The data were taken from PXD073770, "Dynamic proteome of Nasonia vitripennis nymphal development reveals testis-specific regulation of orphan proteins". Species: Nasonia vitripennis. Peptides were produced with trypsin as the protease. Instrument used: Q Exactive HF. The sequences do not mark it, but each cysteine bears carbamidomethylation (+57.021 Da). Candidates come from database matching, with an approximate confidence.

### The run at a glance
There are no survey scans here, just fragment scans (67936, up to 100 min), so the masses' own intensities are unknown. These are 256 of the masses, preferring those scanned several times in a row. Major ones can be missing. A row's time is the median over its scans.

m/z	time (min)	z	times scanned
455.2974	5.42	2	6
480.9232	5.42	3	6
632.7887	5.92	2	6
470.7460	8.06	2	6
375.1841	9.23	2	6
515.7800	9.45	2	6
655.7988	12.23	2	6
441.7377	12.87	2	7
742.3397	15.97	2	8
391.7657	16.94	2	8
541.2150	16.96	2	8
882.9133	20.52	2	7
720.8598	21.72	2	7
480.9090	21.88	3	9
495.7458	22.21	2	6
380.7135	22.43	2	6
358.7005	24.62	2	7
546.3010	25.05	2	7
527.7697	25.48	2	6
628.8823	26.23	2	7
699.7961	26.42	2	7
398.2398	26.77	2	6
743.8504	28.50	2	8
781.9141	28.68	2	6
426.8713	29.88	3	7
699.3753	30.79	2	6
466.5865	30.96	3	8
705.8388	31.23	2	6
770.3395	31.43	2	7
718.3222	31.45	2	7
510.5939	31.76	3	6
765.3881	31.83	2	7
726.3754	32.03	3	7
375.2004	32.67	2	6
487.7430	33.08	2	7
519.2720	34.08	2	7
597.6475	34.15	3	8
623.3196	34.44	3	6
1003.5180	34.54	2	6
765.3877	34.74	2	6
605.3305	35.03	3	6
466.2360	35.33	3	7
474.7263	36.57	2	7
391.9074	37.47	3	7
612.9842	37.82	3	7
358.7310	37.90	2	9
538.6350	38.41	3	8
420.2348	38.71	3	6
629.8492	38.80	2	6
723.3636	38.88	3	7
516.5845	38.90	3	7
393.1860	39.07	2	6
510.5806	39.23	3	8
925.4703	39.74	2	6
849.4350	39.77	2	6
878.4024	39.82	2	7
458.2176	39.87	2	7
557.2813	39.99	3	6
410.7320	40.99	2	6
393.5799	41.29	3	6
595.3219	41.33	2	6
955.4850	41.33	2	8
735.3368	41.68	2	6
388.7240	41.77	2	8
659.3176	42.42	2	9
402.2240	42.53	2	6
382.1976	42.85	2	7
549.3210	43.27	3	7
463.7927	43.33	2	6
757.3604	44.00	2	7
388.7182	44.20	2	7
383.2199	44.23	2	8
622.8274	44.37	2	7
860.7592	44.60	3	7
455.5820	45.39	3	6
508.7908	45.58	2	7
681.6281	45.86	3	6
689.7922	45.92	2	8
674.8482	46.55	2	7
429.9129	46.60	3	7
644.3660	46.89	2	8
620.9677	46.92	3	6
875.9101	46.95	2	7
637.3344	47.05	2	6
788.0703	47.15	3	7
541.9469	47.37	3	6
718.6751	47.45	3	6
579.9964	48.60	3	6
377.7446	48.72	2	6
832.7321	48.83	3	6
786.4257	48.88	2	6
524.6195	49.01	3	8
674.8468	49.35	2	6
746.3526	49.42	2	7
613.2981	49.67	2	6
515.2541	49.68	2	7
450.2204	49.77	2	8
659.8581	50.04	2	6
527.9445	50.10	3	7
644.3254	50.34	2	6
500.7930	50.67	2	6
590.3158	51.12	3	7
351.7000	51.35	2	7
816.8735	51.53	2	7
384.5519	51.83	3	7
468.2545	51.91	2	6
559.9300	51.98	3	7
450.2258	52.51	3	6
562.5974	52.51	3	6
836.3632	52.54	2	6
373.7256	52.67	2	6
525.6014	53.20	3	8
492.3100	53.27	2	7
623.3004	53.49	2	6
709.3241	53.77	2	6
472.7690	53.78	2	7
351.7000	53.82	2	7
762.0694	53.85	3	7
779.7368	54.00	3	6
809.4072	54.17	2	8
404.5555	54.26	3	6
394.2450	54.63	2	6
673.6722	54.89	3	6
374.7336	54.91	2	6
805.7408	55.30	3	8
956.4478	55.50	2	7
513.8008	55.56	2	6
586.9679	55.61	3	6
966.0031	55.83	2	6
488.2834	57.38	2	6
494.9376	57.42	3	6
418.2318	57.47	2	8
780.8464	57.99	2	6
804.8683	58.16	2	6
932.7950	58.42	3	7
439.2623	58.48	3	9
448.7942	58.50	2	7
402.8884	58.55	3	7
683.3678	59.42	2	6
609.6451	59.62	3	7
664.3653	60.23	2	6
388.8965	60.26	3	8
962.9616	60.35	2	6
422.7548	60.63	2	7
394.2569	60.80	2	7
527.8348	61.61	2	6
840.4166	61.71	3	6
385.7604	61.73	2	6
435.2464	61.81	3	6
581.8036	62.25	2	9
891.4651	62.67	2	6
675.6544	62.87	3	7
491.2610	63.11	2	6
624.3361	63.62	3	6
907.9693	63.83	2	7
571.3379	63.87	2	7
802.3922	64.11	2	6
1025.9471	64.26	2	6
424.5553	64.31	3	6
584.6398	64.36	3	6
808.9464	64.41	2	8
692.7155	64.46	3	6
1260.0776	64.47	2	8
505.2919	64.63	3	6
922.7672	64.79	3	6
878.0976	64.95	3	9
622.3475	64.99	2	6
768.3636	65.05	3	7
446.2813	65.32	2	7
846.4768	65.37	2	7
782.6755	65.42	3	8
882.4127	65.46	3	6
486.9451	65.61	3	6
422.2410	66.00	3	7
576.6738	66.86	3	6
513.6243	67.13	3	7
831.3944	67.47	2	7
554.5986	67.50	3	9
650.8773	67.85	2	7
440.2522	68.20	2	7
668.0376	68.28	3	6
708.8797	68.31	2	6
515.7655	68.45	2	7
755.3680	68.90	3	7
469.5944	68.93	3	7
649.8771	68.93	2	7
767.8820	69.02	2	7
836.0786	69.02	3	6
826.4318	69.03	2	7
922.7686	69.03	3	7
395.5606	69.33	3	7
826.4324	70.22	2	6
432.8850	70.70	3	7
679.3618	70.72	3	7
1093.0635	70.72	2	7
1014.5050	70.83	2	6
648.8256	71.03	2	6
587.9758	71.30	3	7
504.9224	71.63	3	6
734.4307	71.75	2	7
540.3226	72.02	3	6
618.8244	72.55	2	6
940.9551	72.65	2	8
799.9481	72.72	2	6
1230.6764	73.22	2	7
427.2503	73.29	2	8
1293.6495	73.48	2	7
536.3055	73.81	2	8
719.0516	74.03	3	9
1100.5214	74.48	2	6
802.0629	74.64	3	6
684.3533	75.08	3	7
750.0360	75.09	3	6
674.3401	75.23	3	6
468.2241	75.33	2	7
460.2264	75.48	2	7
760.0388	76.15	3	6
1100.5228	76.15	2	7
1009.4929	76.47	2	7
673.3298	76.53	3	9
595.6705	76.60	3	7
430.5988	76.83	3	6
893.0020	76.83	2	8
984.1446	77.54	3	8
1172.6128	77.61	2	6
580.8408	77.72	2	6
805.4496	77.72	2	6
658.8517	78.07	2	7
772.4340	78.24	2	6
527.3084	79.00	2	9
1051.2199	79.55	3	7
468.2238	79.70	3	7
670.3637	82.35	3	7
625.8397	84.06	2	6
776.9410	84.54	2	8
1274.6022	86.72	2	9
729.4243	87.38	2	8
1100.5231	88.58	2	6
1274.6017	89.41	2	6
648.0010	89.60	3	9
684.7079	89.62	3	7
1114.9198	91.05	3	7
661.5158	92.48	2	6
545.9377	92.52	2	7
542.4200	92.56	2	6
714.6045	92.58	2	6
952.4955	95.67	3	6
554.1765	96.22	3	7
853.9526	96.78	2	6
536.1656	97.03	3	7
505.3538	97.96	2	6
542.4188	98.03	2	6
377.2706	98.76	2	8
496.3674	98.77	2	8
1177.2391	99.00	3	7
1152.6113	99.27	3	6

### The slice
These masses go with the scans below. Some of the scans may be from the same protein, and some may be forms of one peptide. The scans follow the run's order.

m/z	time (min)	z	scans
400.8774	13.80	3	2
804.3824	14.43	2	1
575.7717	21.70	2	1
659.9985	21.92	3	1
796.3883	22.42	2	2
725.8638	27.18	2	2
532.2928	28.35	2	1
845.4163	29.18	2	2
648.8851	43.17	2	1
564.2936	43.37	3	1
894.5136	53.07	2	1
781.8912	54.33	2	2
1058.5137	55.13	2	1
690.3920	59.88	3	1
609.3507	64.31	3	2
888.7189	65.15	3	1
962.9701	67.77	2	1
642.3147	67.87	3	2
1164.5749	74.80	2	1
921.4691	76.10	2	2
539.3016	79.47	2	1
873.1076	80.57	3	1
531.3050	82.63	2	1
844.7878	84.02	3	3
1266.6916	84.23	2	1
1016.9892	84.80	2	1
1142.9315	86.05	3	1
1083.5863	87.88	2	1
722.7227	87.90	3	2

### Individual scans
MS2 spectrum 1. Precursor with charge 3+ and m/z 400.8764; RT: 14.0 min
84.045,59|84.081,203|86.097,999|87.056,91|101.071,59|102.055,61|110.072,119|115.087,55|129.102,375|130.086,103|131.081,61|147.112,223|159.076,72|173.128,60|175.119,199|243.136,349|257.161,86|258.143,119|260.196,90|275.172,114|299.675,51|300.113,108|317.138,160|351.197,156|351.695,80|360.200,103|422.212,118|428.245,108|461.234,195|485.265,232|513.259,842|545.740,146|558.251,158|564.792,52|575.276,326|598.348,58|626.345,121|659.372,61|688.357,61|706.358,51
Matched peaks: 86.097: Imm-L/I; 513.259: b4; 129.102: y1-H2O; 575.276: y5; 485.265: a4; 147.112: y1; 84.081: Imm-K-NH3; 461.234: y4; 317.138: b2; 558.251: y5-NH3; 626.345: b5; 258.143: y2-NH3; 275.172: y2; 300.113: b2-NH3; 130.086: y1-NH3; 87.056: Imm-N; 257.161: y2-H2O; 102.055: Imm-E; 688.357: y6; 84.045: Imm-E-H2O; 101.071: Imm-Q; 598.348: a5
Leading candidate: CRPVLNGEQK (0.99)
Protein: glutamate synthase (NADH) (A0A7M7QRP9)

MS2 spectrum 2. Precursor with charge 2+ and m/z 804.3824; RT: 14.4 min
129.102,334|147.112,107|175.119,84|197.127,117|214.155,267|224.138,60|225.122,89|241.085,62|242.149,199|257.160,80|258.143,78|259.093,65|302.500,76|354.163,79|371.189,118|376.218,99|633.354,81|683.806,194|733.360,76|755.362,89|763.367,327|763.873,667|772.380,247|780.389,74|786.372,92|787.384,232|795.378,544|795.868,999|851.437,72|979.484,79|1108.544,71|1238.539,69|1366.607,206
Matched peaks: 795.868: prec-NH3^2; 795.378: prec-H2O^2; 129.102: y1-H2O; 763.367: y6-NH3; 214.155: a2; 772.380: prec-CH4SO^2; 1366.607: y11; 242.149: b2; 683.806: y11^2; 371.189: b3; 147.112: y1; 376.218: y3; 225.122: b2-NH3; 633.354: y5; 257.160: y2-H2O; 979.484: y8; 354.163: b3-NH3; 258.143: y2-NH3; 780.389: y6; 259.093: internal-EE; 224.138: b2-H2O
Leading candidate: QLEEEQAM[Oxidation]KETQK (0.99)
Protein: glutamate synthase (NADH) (A0A7M7QRP9)

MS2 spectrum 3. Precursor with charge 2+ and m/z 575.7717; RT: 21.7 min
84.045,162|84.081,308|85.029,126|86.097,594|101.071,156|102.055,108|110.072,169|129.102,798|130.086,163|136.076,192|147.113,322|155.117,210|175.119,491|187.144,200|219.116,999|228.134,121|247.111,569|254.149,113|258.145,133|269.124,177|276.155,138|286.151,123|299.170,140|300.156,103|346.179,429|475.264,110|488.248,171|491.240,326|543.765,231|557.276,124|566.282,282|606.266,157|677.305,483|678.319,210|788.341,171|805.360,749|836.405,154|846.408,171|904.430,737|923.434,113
Matched peaks: 219.116: a2; 805.360: y7; 904.430: y8; 247.111: b2; 175.119: y1; 677.305: y6; 346.179: b3; 491.240: y4; 788.341: y7-NH3; 84.045: Imm-Q-NH3; 606.266: y5; 101.071: Imm-Q; 299.170: internal-VQA; 228.134: internal-VQ
Leading candidate: M[Oxidation]VVQADGQMR (0.99)
Protein: glutamate synthase (NADH) (A0A7M7QRP9)

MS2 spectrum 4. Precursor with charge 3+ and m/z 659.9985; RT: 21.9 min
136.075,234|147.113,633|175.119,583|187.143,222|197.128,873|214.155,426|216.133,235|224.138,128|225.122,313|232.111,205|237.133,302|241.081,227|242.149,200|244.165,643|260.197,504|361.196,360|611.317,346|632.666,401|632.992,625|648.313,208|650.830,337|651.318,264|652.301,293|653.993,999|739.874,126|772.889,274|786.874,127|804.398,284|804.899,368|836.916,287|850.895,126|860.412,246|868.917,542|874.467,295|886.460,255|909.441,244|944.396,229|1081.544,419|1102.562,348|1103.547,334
Relative to scan 2, the neutral mass is about 370.22 Da heavier. The peaks in common include that scan's b2 and y1. Moved by the same mass, divided by the ion's charge: scan 2's y11^2 to 868.917 (y14^2 here).
Matched peaks: 653.993: prec-H2O^3; 147.113: y1; 868.917: y14^2; 260.197: y2; 214.155: a2; 804.899: y13^2+i; 225.122: b2-NH3; 836.916: y14-CH4SO^2; 804.398: y13^2; 860.412: y14-NH3^2; 242.149: b2; 224.138: b2-H2O; 786.874: b13-NH3^2; 850.895: b14-H2O^2; 739.874: y12^2
Leading candidate: QLEEEQAM[Oxidation]KETQKEIK (0.90)
Protein: glutamate synthase (NADH) (A0A7M7QRP9)

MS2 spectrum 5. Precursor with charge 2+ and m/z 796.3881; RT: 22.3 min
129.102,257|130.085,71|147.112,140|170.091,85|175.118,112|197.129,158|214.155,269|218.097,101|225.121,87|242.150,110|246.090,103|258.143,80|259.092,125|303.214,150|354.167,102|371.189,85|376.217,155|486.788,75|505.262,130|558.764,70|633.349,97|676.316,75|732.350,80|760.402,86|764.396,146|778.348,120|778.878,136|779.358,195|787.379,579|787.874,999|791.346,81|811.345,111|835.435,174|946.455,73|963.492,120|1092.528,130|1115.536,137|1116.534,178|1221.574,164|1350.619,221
Compared with scan 2, the neutral mass is about 15.99 Da lighter. Shared peaks include that scan's b2, b3, y1, y3 and y5. Moved by the same mass: scan 2's y6 to 764.396, y8 to 963.492, y11 to 1350.619.
Matched peaks: 787.874: prec-NH3^2; 787.379: prec-H2O^2; 214.155: a2; 129.102: y1-H2O; 1350.619: y11; 835.435: y7; 1221.574: y10; 376.217: y3; 764.396: y6; 147.112: y1; 505.262: y4; 1092.528: y9; 259.092: internal-EE; 963.492: y8; 811.345: b7-NH3; 242.150: b2; 354.167: b3-NH3; 633.349: y5; 225.121: b2-NH3; 371.189: b3; 732.350: y12^2; 258.143: y2-NH3; 946.455: y8-NH3; 130.085: y1-NH3
Leading candidate: QLEEEQAMKETQK (0.99)
Protein: glutamate synthase (NADH) (A0A7M7QRP9)

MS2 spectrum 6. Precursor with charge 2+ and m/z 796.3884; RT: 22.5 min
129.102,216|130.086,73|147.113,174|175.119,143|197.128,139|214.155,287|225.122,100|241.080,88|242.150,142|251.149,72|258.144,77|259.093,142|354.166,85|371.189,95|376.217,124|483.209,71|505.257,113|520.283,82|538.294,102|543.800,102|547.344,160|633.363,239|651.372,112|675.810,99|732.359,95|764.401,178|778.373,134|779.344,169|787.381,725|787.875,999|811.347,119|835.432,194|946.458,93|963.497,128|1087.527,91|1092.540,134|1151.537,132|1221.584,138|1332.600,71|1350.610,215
Same precursor as scan 5 and at about the same time. The peaks in common include that scan's y5, y6, y7, y8, y9, y10, y11 and y12^2.
Matched peaks: 787.875: prec-NH3^2; 787.381: prec-H2O^2; 214.155: a2; 633.363: y5; 129.102: y1-H2O; 1350.610: y11; 835.432: y7; 764.401: y6; 147.113: y1; 259.093: internal-EE; 242.150: b2; 1221.584: y10; 1092.540: y9; 963.497: y8; 376.217: y3; 811.347: b7-NH3; 505.257: y4; 225.122: b2-NH3; 675.810: y11^2; 371.189: b3; 732.359: y12^2; 946.458: y8-NH3; 1087.527: b9; 241.080: internal-EE-H2O; 354.166: b3-NH3; 258.144: y2-NH3; 130.086: y1-NH3; 483.209: b4-NH3; 1332.600: y11-H2O
Leading candidate: QLEEEQAMKETQK (0.99)
Protein: glutamate synthase (NADH) (A0A7M7QRP9)

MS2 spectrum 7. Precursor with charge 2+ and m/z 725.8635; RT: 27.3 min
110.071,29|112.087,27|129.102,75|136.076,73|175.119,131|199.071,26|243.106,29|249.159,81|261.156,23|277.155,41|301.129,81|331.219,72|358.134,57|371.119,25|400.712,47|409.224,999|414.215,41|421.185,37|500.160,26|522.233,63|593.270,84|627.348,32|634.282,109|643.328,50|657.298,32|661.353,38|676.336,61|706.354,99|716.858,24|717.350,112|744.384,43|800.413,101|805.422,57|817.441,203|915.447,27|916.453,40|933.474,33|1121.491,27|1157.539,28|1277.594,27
Matched peaks: 409.224: y6^2; 817.441: y6; 175.119: y1; 717.350: prec-NH3^2; 634.282: b5; 800.413: y6-NH3; 249.159: a2; 136.076: Imm-Y; 331.219: y2; 358.134: internal-NQD; 643.328: internal-PQFNR; 400.712: y6-NH3^2; 277.155: b2; 243.106: internal-NQ; 1157.539: y9-NH3; 915.447: y7-NH3; 112.087: Imm-R-NH3; 716.858: prec-H2O^2
Leading candidate: YLNQDPQFNRR (0.90)
Protein: glutamate synthase (NADH) (A0A7M7QRP9)
Probably mixed in: YHIQDTTFDRR (2+), giving 301.129: b2; 414.215: b3; 657.298: b5; 1121.491: b9; 1277.594: b10

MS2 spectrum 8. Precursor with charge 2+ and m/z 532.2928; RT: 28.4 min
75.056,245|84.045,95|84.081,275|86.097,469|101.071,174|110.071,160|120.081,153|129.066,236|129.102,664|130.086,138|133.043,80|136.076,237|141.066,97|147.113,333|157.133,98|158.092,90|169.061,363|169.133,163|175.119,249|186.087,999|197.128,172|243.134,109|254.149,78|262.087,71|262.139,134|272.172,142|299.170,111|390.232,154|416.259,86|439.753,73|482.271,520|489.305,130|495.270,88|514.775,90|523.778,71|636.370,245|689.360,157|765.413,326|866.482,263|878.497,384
Matched peaks: 186.087: b2; 129.102: y1-H2O; 86.097: Imm-L/I; 878.497: y7; 169.061: b2-NH3; 147.113: y1; 765.413: y6; 84.081: Imm-K-NH3; 636.370: y5; 101.071: Imm-Q; 390.232: y3; 120.081: Imm-F; 130.086: y1-NH3; 262.139: y2; 489.305: y4; 299.170: b3; 243.134: internal-LE; 84.045: Imm-E-H2O; 158.092: a2; 495.270: y8-NH3^2; 439.753: y7^2; 523.778: prec-NH3^2
Leading candidate: GQLEFVKDK (0.99)
Protein: glutamate synthase (NADH) (A0A7M7QRP9)

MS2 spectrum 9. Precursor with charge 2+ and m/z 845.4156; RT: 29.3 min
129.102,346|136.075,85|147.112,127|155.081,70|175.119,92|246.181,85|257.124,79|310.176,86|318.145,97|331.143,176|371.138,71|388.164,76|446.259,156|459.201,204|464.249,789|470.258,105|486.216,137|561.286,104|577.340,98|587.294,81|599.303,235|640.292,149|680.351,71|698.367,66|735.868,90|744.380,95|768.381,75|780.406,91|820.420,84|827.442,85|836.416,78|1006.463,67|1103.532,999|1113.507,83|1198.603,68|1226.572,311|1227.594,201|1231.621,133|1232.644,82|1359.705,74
Matched peaks: 1103.532: y11; 464.249: y4; 129.102: y1-H2O; 1226.572: b13; 459.201: b5; 331.143: b3; 1231.621: y12; 147.112: y1; 577.340: y5; 318.145: internal-PGY; 744.380: y15^2; 735.868: y15-NH3^2; 310.176: y2; 136.075: Imm-Y; 820.420: y8; 1113.507: b12; 587.294: b6; 257.124: internal-AQG; 836.416: prec-H2O^2; 388.164: b4; 1359.705: y14; 371.138: b4-NH3; 680.351: y14^2; 155.081: internal-PG
Leading candidate: MAQGAKPGEGGELPGYK (0.99)
Protein: glutamate synthase (NADH) (A0A7M7QRP9)

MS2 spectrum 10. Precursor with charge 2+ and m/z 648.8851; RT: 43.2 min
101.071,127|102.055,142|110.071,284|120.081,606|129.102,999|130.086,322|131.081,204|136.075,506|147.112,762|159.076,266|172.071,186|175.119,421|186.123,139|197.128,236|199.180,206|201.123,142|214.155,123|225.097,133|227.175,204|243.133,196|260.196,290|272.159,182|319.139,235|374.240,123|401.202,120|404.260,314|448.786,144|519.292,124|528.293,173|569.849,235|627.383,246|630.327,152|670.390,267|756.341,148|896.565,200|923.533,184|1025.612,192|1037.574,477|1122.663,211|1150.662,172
Matched peaks: 129.102: y1-H2O; 147.112: y1; 1037.574: b10; 130.086: y1-NH3; 260.196: y2; 670.390: b6; 159.076: b2; 627.383: y6; 569.849: y10^2; 1122.663: a11; 131.081: a2; 896.565: y8; 243.133: internal-LE; 1025.612: y9; 923.533: b9; 272.159: b3; 1150.662: b11; 448.786: y8^2; 102.055: Imm-E; 519.292: b10^2; 374.240: y3; 401.202: b4
Leading candidate: SALELRPGVNIK (0.99)
Protein: glutamate synthase (NADH) (A0A7M7QRP9)

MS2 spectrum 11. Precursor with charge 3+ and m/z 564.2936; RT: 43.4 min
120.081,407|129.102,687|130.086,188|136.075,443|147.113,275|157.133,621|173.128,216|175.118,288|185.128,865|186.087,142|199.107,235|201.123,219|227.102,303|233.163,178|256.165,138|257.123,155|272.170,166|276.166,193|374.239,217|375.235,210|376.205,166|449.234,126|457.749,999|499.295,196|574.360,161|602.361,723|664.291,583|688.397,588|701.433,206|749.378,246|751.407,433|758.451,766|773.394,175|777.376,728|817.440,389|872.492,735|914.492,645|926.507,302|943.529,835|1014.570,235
Matched peaks: 457.749: y8^2; 777.376: b7; 129.102: y1-H2O; 914.492: y8; 688.397: y6; 664.291: b6; 136.075: Imm-Y; 817.440: y7; 147.113: y1; 749.378: a7; 374.239: y3; 130.086: y1-NH3; 574.360: y5; 449.234: y8-NH3^2
Leading candidate: KYGEEGLPENSINIK (0.99)
Protein: glutamate synthase (NADH) (A0A7M7QRP9)

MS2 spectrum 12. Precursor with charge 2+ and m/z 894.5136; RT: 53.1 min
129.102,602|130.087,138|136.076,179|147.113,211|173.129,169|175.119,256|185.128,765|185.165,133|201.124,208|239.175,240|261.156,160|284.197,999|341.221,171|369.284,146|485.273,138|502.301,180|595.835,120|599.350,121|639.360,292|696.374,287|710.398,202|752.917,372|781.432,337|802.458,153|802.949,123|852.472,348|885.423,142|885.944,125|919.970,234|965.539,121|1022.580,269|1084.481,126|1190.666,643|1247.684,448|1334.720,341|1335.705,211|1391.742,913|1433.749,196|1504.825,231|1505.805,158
Matched peaks: 284.197: b3; 1391.742: y15; 185.128: b2; 1190.666: y12; 129.102: y1-H2O; 1247.684: y13; 752.917: y16^2; 852.472: y8; 1334.720: y14; 781.432: y7; 639.360: y5; 696.374: y15^2; 1022.580: y10; 1504.825: y16; 147.113: y1; 710.398: y6; 502.301: y4; 341.221: internal-AVIG; 261.156: y2; 802.458: y17^2; 485.273: y4-NH3; 130.087: y1-NH3; 595.835: y12^2
Leading candidate: IAVIGSGPAGLAAAHQLNK (0.99)
Protein: glutamate synthase (NADH) (A0A7M7QRP9)

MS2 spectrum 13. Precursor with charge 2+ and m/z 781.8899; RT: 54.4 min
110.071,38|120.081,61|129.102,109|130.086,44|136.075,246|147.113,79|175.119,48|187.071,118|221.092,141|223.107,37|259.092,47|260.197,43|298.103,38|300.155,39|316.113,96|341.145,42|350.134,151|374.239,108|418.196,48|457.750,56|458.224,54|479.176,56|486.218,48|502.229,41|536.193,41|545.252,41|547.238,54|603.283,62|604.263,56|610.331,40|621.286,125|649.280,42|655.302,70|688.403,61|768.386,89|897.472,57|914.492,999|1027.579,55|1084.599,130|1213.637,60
Compared with scan 11, this peptide measures about 128.09 Da lighter. The peaks in common include scan 11's y1, y3, y6, y8 and y8^2. Shifted by that mass: that scan's b6 to 536.193 (b5 here), b7 to 649.280 (b6 here).
Matched peaks: 914.492: y8; 136.075: Imm-Y; 350.134: b3; 221.092: b2; 1084.599: y10; 621.286: a6; 187.071: internal-GE; 129.102: y1-H2O; 374.239: y3; 316.113: internal-GEE; 147.113: y1; 655.302: internal-PENSIN; 688.403: y6; 1213.637: y11; 897.472: y8-NH3; 479.176: b4; 457.750: y8^2; 1027.579: y9; 259.092: internal-EE; 130.086: y1-NH3; 260.197: y2; 649.280: b6; 341.145: internal-PEN; 536.193: b5; 300.155: internal-EGL; 298.103: internal-GEE-H2O
Leading candidate: YGEEGLPENSINIK (0.99)
Protein: glutamate synthase (NADH) (A0A7M7QRP9)

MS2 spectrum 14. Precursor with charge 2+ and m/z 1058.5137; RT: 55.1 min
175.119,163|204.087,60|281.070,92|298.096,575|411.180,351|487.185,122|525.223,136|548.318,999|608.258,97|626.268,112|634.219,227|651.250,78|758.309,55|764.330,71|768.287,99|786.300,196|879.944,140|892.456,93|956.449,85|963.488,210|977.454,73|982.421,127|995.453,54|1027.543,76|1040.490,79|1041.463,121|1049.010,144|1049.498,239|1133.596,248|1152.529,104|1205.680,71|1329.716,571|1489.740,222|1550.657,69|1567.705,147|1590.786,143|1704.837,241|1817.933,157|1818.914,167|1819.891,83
Matched peaks: 548.318: y4; 298.096: b2; 1329.716: y12; 411.180: b3; 1133.596: y10; 1704.837: y15; 1049.498: prec-NH3^2; 1489.740: y13; 963.488: y8; 786.300: b6; 175.119: y1; 1817.933: y16; 1567.705: b14; 1049.010: prec-H2O^2; 1590.786: y14; 525.223: b4; 982.421: b8; 626.268: b5; 1152.529: b10; 768.287: b6-H2O; 608.258: b5-H2O; 892.456: y7; 1550.657: b14-NH3; 758.309: a6
Leading candidate: CHLNTCPVGIATQDPYLR selected as M+1 (0.99)
Protein: glutamate synthase (NADH) (A0A7M7QRP9)

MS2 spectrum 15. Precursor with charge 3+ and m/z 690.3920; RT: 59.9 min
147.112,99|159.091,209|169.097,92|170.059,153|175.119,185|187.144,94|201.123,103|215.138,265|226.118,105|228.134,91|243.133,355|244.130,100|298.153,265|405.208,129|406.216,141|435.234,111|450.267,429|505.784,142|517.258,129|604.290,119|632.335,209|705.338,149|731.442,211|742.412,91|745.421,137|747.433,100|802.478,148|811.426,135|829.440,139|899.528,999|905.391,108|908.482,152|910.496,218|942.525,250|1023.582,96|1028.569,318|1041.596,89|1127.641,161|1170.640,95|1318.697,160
Matched peaks: 899.528: y8; 450.267: y8^2; 243.133: internal-EI; 1028.569: y9; 215.138: internal-EI-CO; 942.525: b9; 731.442: y6; 175.119: y1; 1127.641: y10; 802.478: y7; 505.784: y9-H2O^2; 406.216: b8-H2O^2; 829.440: b8; 811.426: b8-H2O; 226.118: b2-H2O; 201.123: internal-IS; 244.130: b2; 1023.582: b10-H2O; 1170.640: b11; 169.097: internal-PA; 228.134: internal-NI; 742.412: b7; 1041.596: b10
Leading candidate: DKTAVNISLVEPASEIVKR (0.99)
Protein: glutamate synthase (NADH) (A0A7M7QRP9)
Probably mixed in: WKPVHTPALEYLNIGNSK (3+), giving 147.112: y1; 405.208: y4; 632.335: y6; 745.421: y7; 908.482: y8; 1318.697: y12

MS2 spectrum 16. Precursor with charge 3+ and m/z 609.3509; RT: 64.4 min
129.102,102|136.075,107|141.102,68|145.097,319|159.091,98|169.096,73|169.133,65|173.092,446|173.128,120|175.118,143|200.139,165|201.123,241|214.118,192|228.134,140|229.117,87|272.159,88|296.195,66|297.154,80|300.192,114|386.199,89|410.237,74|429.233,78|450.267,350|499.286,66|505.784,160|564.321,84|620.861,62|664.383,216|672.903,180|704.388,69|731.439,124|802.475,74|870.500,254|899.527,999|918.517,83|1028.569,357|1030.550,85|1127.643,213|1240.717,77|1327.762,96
Relative to scan 15, the neutral mass is about 243.12 Da lighter. The peaks in common include that scan's y1, y6, y7, y8, y8^2, y9 and y10. Moved by the same mass: scan 15's b7 to 499.286 (b5 here).
Matched peaks: 899.527: y8; 173.092: b2; 1028.569: y9; 450.267: y8^2; 145.097: a2; 201.123: internal-IS; 664.383: y12^2; 1127.643: y10; 214.118: internal-VN; 200.139: internal-NI-CO; 505.784: y9-H2O^2; 175.118: y1; 228.134: internal-NI; 731.439: y6; 173.128: internal-IS-CO; 300.192: internal-SLV; 1327.762: y12; 386.199: b4; 272.159: b3; 229.117: internal-VE; 564.321: y10^2; 429.233: internal-SLVE; 1240.717: y11; 802.475: y7; 169.096: internal-PA; 141.102: internal-PA-CO; 499.286: b5; 620.861: y11^2
Leading candidate: TAVNISLVEPASEIVKR (0.99)
Protein: glutamate synthase (NADH) (A0A7M7QRP9)

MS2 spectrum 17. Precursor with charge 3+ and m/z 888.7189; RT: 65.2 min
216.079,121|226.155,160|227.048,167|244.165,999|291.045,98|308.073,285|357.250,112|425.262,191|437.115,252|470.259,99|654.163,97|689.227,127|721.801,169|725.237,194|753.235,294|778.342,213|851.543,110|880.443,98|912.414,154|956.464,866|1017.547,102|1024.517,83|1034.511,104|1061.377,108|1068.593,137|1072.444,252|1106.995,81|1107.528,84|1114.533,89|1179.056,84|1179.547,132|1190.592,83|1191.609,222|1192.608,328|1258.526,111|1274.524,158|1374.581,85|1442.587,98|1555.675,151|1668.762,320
Matched peaks: 244.165: y2; 956.464: y17^2; 753.235: b6; 308.073: b2; 437.115: b3; 725.237: a6; 226.155: y2-H2O; 1068.593: y10; 357.250: y3; 851.543: y8; 1034.511: y19^2; 654.163: b5; 1114.533: y20^2; 1179.056: y21^2
Leading candidate: CM[Oxidation]ECGVPFCQSSHGCPLGNIIPK (0.90)
Protein: glutamate synthase (NADH) (A0A7M7QRP9)

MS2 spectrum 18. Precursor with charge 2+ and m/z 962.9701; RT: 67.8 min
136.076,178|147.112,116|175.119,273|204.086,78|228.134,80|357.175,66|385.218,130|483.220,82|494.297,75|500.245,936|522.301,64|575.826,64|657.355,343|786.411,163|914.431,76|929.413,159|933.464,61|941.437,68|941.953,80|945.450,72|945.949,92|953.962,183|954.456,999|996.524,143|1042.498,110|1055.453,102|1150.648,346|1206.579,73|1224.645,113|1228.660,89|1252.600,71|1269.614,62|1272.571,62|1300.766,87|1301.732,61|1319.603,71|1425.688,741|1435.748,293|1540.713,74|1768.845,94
Matched peaks: 954.456: prec-NH3^2; 500.245: b4; 1425.688: y11; 175.119: y1; 953.962: prec-H2O^2; 136.076: Imm-Y; 929.413: b7; 996.524: y8; 385.218: b3; 1042.498: b8; 483.220: b4-NH3; 1540.713: y12; 1319.603: b10; 357.175: internal-NEI
Leading candidate: RVEDWNEIYNFQGVR (0.99)
Protein: glutamate synthase (NADH) (A0A7M7QRP9)

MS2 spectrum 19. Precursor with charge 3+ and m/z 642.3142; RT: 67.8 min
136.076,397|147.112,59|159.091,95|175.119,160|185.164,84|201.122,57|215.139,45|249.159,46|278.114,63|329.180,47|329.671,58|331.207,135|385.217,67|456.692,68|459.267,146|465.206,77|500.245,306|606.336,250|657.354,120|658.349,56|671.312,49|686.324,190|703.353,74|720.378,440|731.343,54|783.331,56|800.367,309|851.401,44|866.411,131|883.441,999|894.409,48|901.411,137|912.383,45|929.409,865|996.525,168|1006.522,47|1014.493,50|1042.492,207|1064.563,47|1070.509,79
Same neutral mass as scan 18, in a different charge state and at about the same time. The peaks in common include scan 18's b3, b4, b7, b8, y1 and y8.
Matched peaks: 883.441: y7; 929.409: b7; 720.378: y6; 136.076: Imm-Y; 800.367: b6; 500.245: b4; 606.336: y5; 1042.492: b8; 686.324: b5; 996.525: y8; 175.119: y1; 459.267: y4; 901.411: a7; 331.207: y3; 866.411: y7-NH3; 159.091: Imm-W; 465.206: b7^2; 703.353: y6-NH3; 456.692: b7-NH3^2; 385.217: b3; 278.114: internal-YN; 1014.493: a8; 912.383: b7-NH3
Leading candidate: RVEDWNEIYNFQGVR (0.99)
Protein: glutamate synthase (NADH) (A0A7M7QRP9)

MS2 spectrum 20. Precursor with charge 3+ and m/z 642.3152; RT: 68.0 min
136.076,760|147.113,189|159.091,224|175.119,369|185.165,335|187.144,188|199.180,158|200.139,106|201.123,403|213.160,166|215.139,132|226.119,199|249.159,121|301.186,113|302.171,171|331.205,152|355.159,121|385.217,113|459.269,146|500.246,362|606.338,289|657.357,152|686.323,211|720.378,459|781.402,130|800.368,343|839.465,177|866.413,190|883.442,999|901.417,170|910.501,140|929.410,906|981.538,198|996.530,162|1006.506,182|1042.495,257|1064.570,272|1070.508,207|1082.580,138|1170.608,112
Same neutral mass as scan 18, at another charge and at about the same time. Shared peaks include that scan's b3, b4, b7, b8, y1 and y8.
Matched peaks: 883.442: y7; 929.410: b7; 136.076: Imm-Y; 720.378: y6; 175.119: y1; 500.246: b4; 800.368: b6; 606.338: y5; 1042.495: b8; 159.091: Imm-W; 686.323: b5; 866.413: y7-NH3; 901.417: a7; 996.530: y8; 331.205: y3; 459.269: y4; 385.217: b3
Leading candidate: RVEDWNEIYNFQGVR (0.99)
Protein: glutamate synthase (NADH) (A0A7M7QRP9)

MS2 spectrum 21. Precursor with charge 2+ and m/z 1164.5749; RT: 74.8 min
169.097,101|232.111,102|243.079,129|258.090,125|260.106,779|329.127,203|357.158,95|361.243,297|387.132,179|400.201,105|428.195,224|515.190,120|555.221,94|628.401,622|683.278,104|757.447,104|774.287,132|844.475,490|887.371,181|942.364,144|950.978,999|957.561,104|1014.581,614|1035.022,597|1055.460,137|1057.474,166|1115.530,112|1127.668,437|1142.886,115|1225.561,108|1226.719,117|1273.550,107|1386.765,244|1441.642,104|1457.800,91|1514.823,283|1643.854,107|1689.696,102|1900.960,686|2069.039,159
Matched peaks: 950.978: y18^2; 260.106: b2; 1900.960: y18; 628.401: y6; 1014.581: y10; 1035.022: y20^2; 844.475: y8; 1127.668: y11; 361.243: y3; 1514.823: y15; 1386.765: y13; 428.195: b4; 329.127: internal-CPA; 387.132: internal-PCE; 2069.039: y20; 258.090: internal-CP; 515.190: internal-PCEGA; 1643.854: y16; 400.201: a4; 957.561: y9; 757.447: y7; 232.111: a2; 169.097: internal-PA; 357.158: b3; 555.221: internal-PAPCE; 1457.800: y14
Leading candidate: VCPAPCEGACVLGISEPAVTIK (0.99)
Protein: glutamate synthase (NADH) (A0A7M7QRP9)

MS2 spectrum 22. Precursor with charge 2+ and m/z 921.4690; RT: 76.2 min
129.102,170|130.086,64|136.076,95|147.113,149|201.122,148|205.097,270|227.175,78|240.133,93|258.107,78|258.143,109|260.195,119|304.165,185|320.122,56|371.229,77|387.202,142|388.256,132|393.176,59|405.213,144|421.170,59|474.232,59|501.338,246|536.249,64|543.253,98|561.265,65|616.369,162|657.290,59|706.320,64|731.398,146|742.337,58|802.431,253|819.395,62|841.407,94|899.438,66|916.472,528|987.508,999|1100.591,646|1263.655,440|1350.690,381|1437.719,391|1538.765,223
Matched peaks: 987.508: y9; 1100.591: y10; 916.472: y8; 1263.655: y11; 1437.719: y13; 1350.690: y12; 205.097: b2; 802.431: y7; 501.338: y4; 1538.765: y14; 304.165: b3; 129.102: y1-H2O; 616.369: y5; 147.113: y1; 201.122: internal-VT; 731.398: y6; 405.213: b4; 387.202: b4-H2O; 388.256: y3; 260.195: y2; 258.143: internal-GVT; 136.076: Imm-Y; 240.133: internal-GVT-H2O; 371.229: y3-NH3; 899.438: y8-NH3; 561.265: b6-H2O; 130.086: y1-NH3; 474.232: b5-H2O; 742.337: b7
Leading candidate: FGVTSSYLANADDLQIK (0.99)
Protein: glutamate synthase (NADH) (A0A7M7QRP9)

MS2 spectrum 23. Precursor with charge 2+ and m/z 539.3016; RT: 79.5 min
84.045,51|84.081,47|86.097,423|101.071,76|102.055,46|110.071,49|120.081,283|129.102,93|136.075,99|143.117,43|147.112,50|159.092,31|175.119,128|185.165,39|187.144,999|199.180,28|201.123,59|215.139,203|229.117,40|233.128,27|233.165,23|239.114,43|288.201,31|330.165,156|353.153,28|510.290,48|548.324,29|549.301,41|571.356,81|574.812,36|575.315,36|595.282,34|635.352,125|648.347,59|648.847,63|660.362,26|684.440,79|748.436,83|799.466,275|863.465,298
Matched peaks: 187.144: a2; 86.097: Imm-L/I; 863.465: y7; 799.466: y7-CH4SO; 215.139: b2; 330.165: b3; 175.119: y1; 635.352: y5; 748.436: y6; 571.356: y5-CH4SO; 684.440: y6-CH4SO; 201.123: internal-LS; 229.117: internal-LD; 288.201: y2; 548.324: y4
Leading candidate: TLDLSM[Oxidation]ILR (0.99)
Protein: glutamate synthase (NADH) (A0A7M7QRP9)

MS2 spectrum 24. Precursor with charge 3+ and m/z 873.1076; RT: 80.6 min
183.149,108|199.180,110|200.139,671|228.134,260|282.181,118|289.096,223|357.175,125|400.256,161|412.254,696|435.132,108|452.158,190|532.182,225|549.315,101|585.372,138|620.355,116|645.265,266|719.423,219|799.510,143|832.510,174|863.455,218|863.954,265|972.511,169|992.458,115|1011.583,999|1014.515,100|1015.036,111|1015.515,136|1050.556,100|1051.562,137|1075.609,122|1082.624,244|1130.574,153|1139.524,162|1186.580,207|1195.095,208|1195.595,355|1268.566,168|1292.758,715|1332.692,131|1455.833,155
Matched peaks: 412.254: y4; 200.139: a2; 1195.595: y21^2+i; 228.134: b2; 719.423: y7; 1195.095: y21^2; 1186.580: y21-NH3^2; 832.510: y8; 1130.574: y20^2; 1332.692: y12; 357.175: b3; 1075.609: y10; 620.355: y6; 1015.036: y18^2; 549.315: y5; 1050.556: y19^2
Leading candidate: NIECAIIDHAFEQGWIVAHPPAK selected as M+1 (0.99)
Protein: glutamate synthase (NADH) (A0A7M7QRP9)

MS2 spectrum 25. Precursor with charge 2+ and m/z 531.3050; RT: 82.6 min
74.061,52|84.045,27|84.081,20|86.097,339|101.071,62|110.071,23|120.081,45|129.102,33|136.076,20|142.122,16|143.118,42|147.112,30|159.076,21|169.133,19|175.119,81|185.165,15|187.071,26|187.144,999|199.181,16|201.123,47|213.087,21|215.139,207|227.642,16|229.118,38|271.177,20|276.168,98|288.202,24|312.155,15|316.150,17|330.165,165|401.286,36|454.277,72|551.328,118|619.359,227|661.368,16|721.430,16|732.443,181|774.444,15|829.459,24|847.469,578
Against scan 23, the neutral mass is about 15.99 Da lighter. Recurring here: that scan's b2, b3, y1 and y2. Moved by the same mass: that scan's y5 to 619.359, y6 to 732.443, y7 to 847.469.
Matched peaks: 187.144: a2; 847.469: y7; 86.097: Imm-L/I; 619.359: y5; 215.139: b2; 732.443: y6; 330.165: b3; 175.119: y1; 74.061: a1; 201.123: internal-LS; 229.118: internal-LD; 401.286: y3; 288.202: y2; 829.459: y7-H2O; 271.177: y2-NH3; 316.150: internal-DLS; 312.155: b3-H2O
Leading candidate: TLDLSMILR (0.99)
Protein: glutamate synthase (NADH) (A0A7M7QRP9)

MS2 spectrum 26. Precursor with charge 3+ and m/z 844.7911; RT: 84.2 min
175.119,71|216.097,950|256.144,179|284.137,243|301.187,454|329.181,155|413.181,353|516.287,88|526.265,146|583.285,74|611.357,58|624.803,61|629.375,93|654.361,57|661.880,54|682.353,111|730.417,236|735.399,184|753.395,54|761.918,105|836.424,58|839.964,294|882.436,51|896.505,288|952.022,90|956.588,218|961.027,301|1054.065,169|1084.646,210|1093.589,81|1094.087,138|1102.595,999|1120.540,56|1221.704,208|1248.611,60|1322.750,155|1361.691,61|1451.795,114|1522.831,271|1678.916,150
Matched peaks: 1102.595: y19^2; 216.097: b3; 301.187: a4; 413.181: internal-PWE; 961.027: y17^2; 839.964: y15^2; 896.505: y16^2; 1522.831: y13; 284.137: internal-PW; 730.417: y6; 956.588: y8; 1084.646: y9; 1221.704: y10; 256.144: internal-PW-CO; 1054.065: y18^2; 1322.750: y11; 329.181: b4; 1678.916: y15; 526.265: internal-LPWE; 1094.087: y19-NH3^2; 1451.795: y12; 682.353: internal-PWELGV; 761.918: y13^2; 629.375: y5; 952.022: y17-H2O^2; 516.287: y4; 1093.589: y19-H2O^2; 583.285: internal-PWELG; 175.119: y1; 611.357: y10^2; 836.424: b8-H2O; 661.880: y11^2
Leading candidate: SAGLPWELGVAETHQILTLNNLR (0.99)
Protein: glutamate synthase (NADH) (A0A7M7QRP9)

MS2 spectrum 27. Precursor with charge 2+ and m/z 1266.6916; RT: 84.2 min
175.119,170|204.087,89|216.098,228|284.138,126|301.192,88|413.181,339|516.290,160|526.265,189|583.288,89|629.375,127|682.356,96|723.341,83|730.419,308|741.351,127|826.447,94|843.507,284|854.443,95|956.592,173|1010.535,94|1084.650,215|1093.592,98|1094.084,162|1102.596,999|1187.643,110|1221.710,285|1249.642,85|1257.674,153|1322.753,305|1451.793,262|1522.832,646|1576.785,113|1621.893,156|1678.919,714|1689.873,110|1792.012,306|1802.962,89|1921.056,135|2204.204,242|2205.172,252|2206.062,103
Same neutral mass as scan 26, at another charge and at about the same time. The peaks in common include that scan's y8, y9, y10, y11, y12, y13, y15 and y19^2.
Matched peaks: 1102.596: y19^2; 1678.919: y15; 1522.832: y13; 413.181: internal-PWE; 730.419: y6; 1792.012: y16; 1322.753: y11; 1221.710: y10; 843.507: y7; 1451.793: y12; 2204.204: y19; 216.098: b3; 1084.650: y9; 526.265: internal-LPWE; 956.592: y8; 175.119: y1; 1094.084: y19-NH3^2; 516.290: y4; 1621.893: y14; 1257.674: prec-H2O^2; 1921.056: y17; 741.351: b7; 629.375: y5; 284.138: internal-PW; 1576.785: b15; 1187.643: y21^2; 1689.873: b16; 1093.592: y19-H2O^2; 682.356: internal-PWELGV; 854.443: b8; 1010.535: b10; 826.447: a8; 583.288: internal-PWELG; 1802.962: b17; 723.341: b7-H2O
Leading candidate: SAGLPWELGVAETHQILTLNNLR (0.90)
Protein: glutamate synthase (NADH) (A0A7M7QRP9)

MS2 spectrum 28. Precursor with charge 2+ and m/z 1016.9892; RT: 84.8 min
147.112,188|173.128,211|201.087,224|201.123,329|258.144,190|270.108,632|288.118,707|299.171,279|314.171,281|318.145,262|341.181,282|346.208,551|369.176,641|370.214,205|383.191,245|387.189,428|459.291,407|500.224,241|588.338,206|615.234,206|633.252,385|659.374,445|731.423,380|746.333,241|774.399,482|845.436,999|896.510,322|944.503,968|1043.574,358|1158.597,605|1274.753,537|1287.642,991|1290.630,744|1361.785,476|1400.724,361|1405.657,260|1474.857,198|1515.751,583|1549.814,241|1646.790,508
Matched peaks: 845.436: y8; 1287.642: y12; 944.503: y9; 288.118: b3; 369.176: b4-H2O; 270.108: b3-H2O; 1158.597: y11; 1515.751: y14; 346.208: y3; 1646.790: y15; 774.399: y7; 659.374: y6; 387.189: b4; 459.291: y4; 633.252: b6; 1400.724: y13; 1043.574: y10; 201.123: internal-TV; 314.171: internal-DVV; 746.333: b7; 201.087: internal-AE; 173.128: internal-TV-CO; 588.338: y5; 258.144: y2-NH3; 147.112: y1
Leading candidate: ADTVMDIEDVVADAEIAQK (0.99)
Protein: glutamate synthase (NADH) (A0A7M7QRP9)

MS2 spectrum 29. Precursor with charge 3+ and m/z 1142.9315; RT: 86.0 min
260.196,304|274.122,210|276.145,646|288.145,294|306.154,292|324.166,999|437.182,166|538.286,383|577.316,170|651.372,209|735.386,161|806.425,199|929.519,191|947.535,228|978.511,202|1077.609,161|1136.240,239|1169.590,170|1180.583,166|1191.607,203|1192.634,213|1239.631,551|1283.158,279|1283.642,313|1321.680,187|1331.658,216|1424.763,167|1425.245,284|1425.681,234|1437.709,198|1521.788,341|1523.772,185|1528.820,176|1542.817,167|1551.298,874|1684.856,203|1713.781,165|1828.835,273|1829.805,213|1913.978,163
Matched peaks: 324.166: b3; 1551.298: y28^2; 1239.631: y21^2; 538.286: y4; 1521.788: y13; 260.196: y2; 306.154: b3-H2O; 1283.158: y22^2; 1136.240: prec-H2O^3; 947.535: b10; 1192.634: y10; 651.372: y5; 1684.856: y14; 929.519: b10-H2O; 1321.680: y11; 577.316: b6; 1424.763: y25^2; 1542.817: y28-NH3^2; 1077.609: y9
Leading candidate: HSVPGVGLISPPPHHDIYSIEDLAELIYDLK selected as M+2 (0.90)
Protein: glutamate synthase (NADH) (A0A7M7QRP9)

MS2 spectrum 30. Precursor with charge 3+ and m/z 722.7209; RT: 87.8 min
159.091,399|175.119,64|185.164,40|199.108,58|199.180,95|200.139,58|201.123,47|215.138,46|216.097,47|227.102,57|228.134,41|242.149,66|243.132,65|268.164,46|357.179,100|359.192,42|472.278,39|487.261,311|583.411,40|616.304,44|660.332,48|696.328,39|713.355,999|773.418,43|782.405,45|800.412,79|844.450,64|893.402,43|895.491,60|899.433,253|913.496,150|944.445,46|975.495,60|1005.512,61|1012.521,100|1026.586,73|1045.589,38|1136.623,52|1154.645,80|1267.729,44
Matched peaks: 713.355: y6; 159.091: Imm-W; 487.261: y4; 899.433: y7; 913.496: b9; 1012.521: y8; 357.179: y6^2; 1154.645: b11; 800.412: b8; 1026.586: b10; 242.149: internal-LQ; 243.132: internal-EL; 175.119: y1; 895.491: b9-H2O; 199.108: internal-PT; 227.102: internal-PE; 1136.623: b11-H2O; 201.123: internal-SL; 216.097: internal-TN; 215.138: internal-EL-CO; 782.405: b8-H2O; 616.304: y5; 1267.729: b12; 359.192: b4; 472.278: b5; 696.328: y6-NH3
Leading candidate: TGSLIAQELLQIWPEPTNR (0.99)
Protein: glutamate synthase (NADH) (A0A7M7QRP9)

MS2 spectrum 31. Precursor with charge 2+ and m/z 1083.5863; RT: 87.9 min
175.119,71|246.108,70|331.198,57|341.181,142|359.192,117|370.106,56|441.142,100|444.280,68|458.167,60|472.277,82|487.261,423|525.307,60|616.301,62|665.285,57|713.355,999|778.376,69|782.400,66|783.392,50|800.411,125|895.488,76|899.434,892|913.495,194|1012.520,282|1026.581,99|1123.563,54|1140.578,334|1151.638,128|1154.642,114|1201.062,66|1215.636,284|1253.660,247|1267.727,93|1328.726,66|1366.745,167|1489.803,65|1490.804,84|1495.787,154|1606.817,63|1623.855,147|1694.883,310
Same neutral mass as scan 30, in a different charge state and at about the same time. Shared peaks include scan 30's b11, b12, y1, y4, y5, y6, y7 and y8.
Matched peaks: 713.355: y6; 899.434: y7; 487.261: y4; 1140.578: y9; 1694.883: y14; 1012.520: y8; 1253.660: y10; 913.495: b9; 1366.745: y11; 1495.787: y12; 1623.855: y13; 341.181: b4-H2O; 800.411: b8; 359.192: b4; 1154.642: b11; 1026.581: b10; 1267.727: b12; 472.277: b5; 895.488: b9-H2O; 175.119: y1; 246.108: b3; 444.280: a5; 782.400: b8-H2O; 1606.817: y13-NH3; 616.301: y5; 525.307: b6-H2O; 331.198: a4; 783.392: b8-NH3
Leading candidate: TGSLIAQELLQIWPEPTNR (0.99)
Protein: glutamate synthase (NADH) (A0A7M7QRP9)

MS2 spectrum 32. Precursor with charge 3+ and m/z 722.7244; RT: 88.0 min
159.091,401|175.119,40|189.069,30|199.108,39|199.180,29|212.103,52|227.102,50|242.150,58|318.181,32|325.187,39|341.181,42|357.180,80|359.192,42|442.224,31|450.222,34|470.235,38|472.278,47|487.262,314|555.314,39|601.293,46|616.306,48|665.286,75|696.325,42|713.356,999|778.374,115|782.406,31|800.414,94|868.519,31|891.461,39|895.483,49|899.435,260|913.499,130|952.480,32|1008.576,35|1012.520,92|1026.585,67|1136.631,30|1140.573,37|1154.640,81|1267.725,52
Same neutral mass as scan 31, at another charge and at about the same time. Shared peaks include that scan's b12, y1, y4, y5, y6, y7, y8 and y9.
Matched peaks: 713.356: y6; 159.091: Imm-W; 487.262: y4; 899.435: y7; 913.499: b9; 800.414: b8; 1012.520: y8; 1154.640: b11; 357.180: y6^2; 1026.585: b10; 242.150: internal-LQ; 1267.725: b12; 227.102: internal-PE; 895.483: b9-H2O; 616.306: y5; 472.278: b5; 341.181: b4-H2O; 359.192: b4; 696.325: y6-NH3; 175.119: y1; 199.108: internal-PT; 470.235: y4-NH3; 1140.573: y9; 1008.576: b10-H2O; 450.222: y7^2; 782.406: b8-H2O; 1136.631: b11-H2O
Leading candidate: TGSLIAQELLQIWPEPTNR (0.99)
Protein: glutamate synthase (NADH) (A0A7M7QRP9)

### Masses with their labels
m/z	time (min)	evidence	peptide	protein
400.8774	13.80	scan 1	CRPVLNGEQK	glutamate synthase (NADH) (A0A7M7QRP9)
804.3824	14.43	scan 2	QLEEEQAM[Oxidation]KETQK	glutamate synthase (NADH) (A0A7M7QRP9)
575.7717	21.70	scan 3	M[Oxidation]VVQADGQMR	glutamate synthase (NADH) (A0A7M7QRP9)
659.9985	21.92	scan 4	QLEEEQAM[Oxidation]KETQKEIK	glutamate synthase (NADH) (A0A7M7QRP9)
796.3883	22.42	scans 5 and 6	QLEEEQAMKETQK	glutamate synthase (NADH) (A0A7M7QRP9)
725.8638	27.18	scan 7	YLNQDPQFNRR	glutamate synthase (NADH) (A0A7M7QRP9)
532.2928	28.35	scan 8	GQLEFVKDK	glutamate synthase (NADH) (A0A7M7QRP9)
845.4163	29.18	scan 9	MAQGAKPGEGGELPGYK	glutamate synthase (NADH) (A0A7M7QRP9)
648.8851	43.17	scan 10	SALELRPGVNIK	glutamate synthase (NADH) (A0A7M7QRP9)
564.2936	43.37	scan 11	KYGEEGLPENSINIK	glutamate synthase (NADH) (A0A7M7QRP9)
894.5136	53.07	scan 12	IAVIGSGPAGLAAAHQLNK	glutamate synthase (NADH) (A0A7M7QRP9)
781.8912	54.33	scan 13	YGEEGLPENSINIK	glutamate synthase (NADH) (A0A7M7QRP9)
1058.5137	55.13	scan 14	CHLNTCPVGIATQDPYLR selected as M+1	glutamate synthase (NADH) (A0A7M7QRP9)
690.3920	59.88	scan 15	DKTAVNISLVEPASEIVKR	glutamate synthase (NADH) (A0A7M7QRP9)
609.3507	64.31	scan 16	TAVNISLVEPASEIVKR	glutamate synthase (NADH) (A0A7M7QRP9)
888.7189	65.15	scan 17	CM[Oxidation]ECGVPFCQSSHGCPLGNIIPK	glutamate synthase (NADH) (A0A7M7QRP9)
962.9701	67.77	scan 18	RVEDWNEIYNFQGVR	glutamate synthase (NADH) (A0A7M7QRP9)
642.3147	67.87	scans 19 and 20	RVEDWNEIYNFQGVR	glutamate synthase (NADH) (A0A7M7QRP9)
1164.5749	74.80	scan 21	VCPAPCEGACVLGISEPAVTIK	glutamate synthase (NADH) (A0A7M7QRP9)
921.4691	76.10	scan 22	FGVTSSYLANADDLQIK	glutamate synthase (NADH) (A0A7M7QRP9)
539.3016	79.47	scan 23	TLDLSM[Oxidation]ILR	glutamate synthase (NADH) (A0A7M7QRP9)
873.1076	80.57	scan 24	NIECAIIDHAFEQGWIVAHPPAK selected as M+1	glutamate synthase (NADH) (A0A7M7QRP9)
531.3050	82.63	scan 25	TLDLSMILR	glutamate synthase (NADH) (A0A7M7QRP9)
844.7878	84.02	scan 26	SAGLPWELGVAETHQILTLNNLR	glutamate synthase (NADH) (A0A7M7QRP9)
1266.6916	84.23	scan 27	SAGLPWELGVAETHQILTLNNLR	glutamate synthase (NADH) (A0A7M7QRP9)
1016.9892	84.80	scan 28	ADTVMDIEDVVADAEIAQK	glutamate synthase (NADH) (A0A7M7QRP9)
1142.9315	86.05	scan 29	HSVPGVGLISPPPHHDIYSIEDLAELIYDLK selected as M+2	glutamate synthase (NADH) (A0A7M7QRP9)
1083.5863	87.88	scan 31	TGSLIAQELLQIWPEPTNR	glutamate synthase (NADH) (A0A7M7QRP9)
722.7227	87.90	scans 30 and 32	TGSLIAQELLQIWPEPTNR	glutamate synthase (NADH) (A0A7M7QRP9)

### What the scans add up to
- Scans 1, 2, 3, 4, 5, 6, 7, 8, 9, 10, 11, 12, 13, 14, 15, 16, 17, 18, 19, 20, 21, 22, 23, 24, 25, 26, 27, 28, 29, 30, 31 and 32: 24 peptides of glutamate synthase (NADH) (A0A7M7QRP9). These scans cover residues 880-905, 947-957, 968-1001, 1011-1041, 1093-1115, 1118-1127, 1161-1178, 1234-1254, 1276-1285, 1311-1325, 1493-1511, 1526-1541, 1555-1573, 1597-1611, 1621-1643, 1673-1717 and 1723-1741 of its 2075 residues.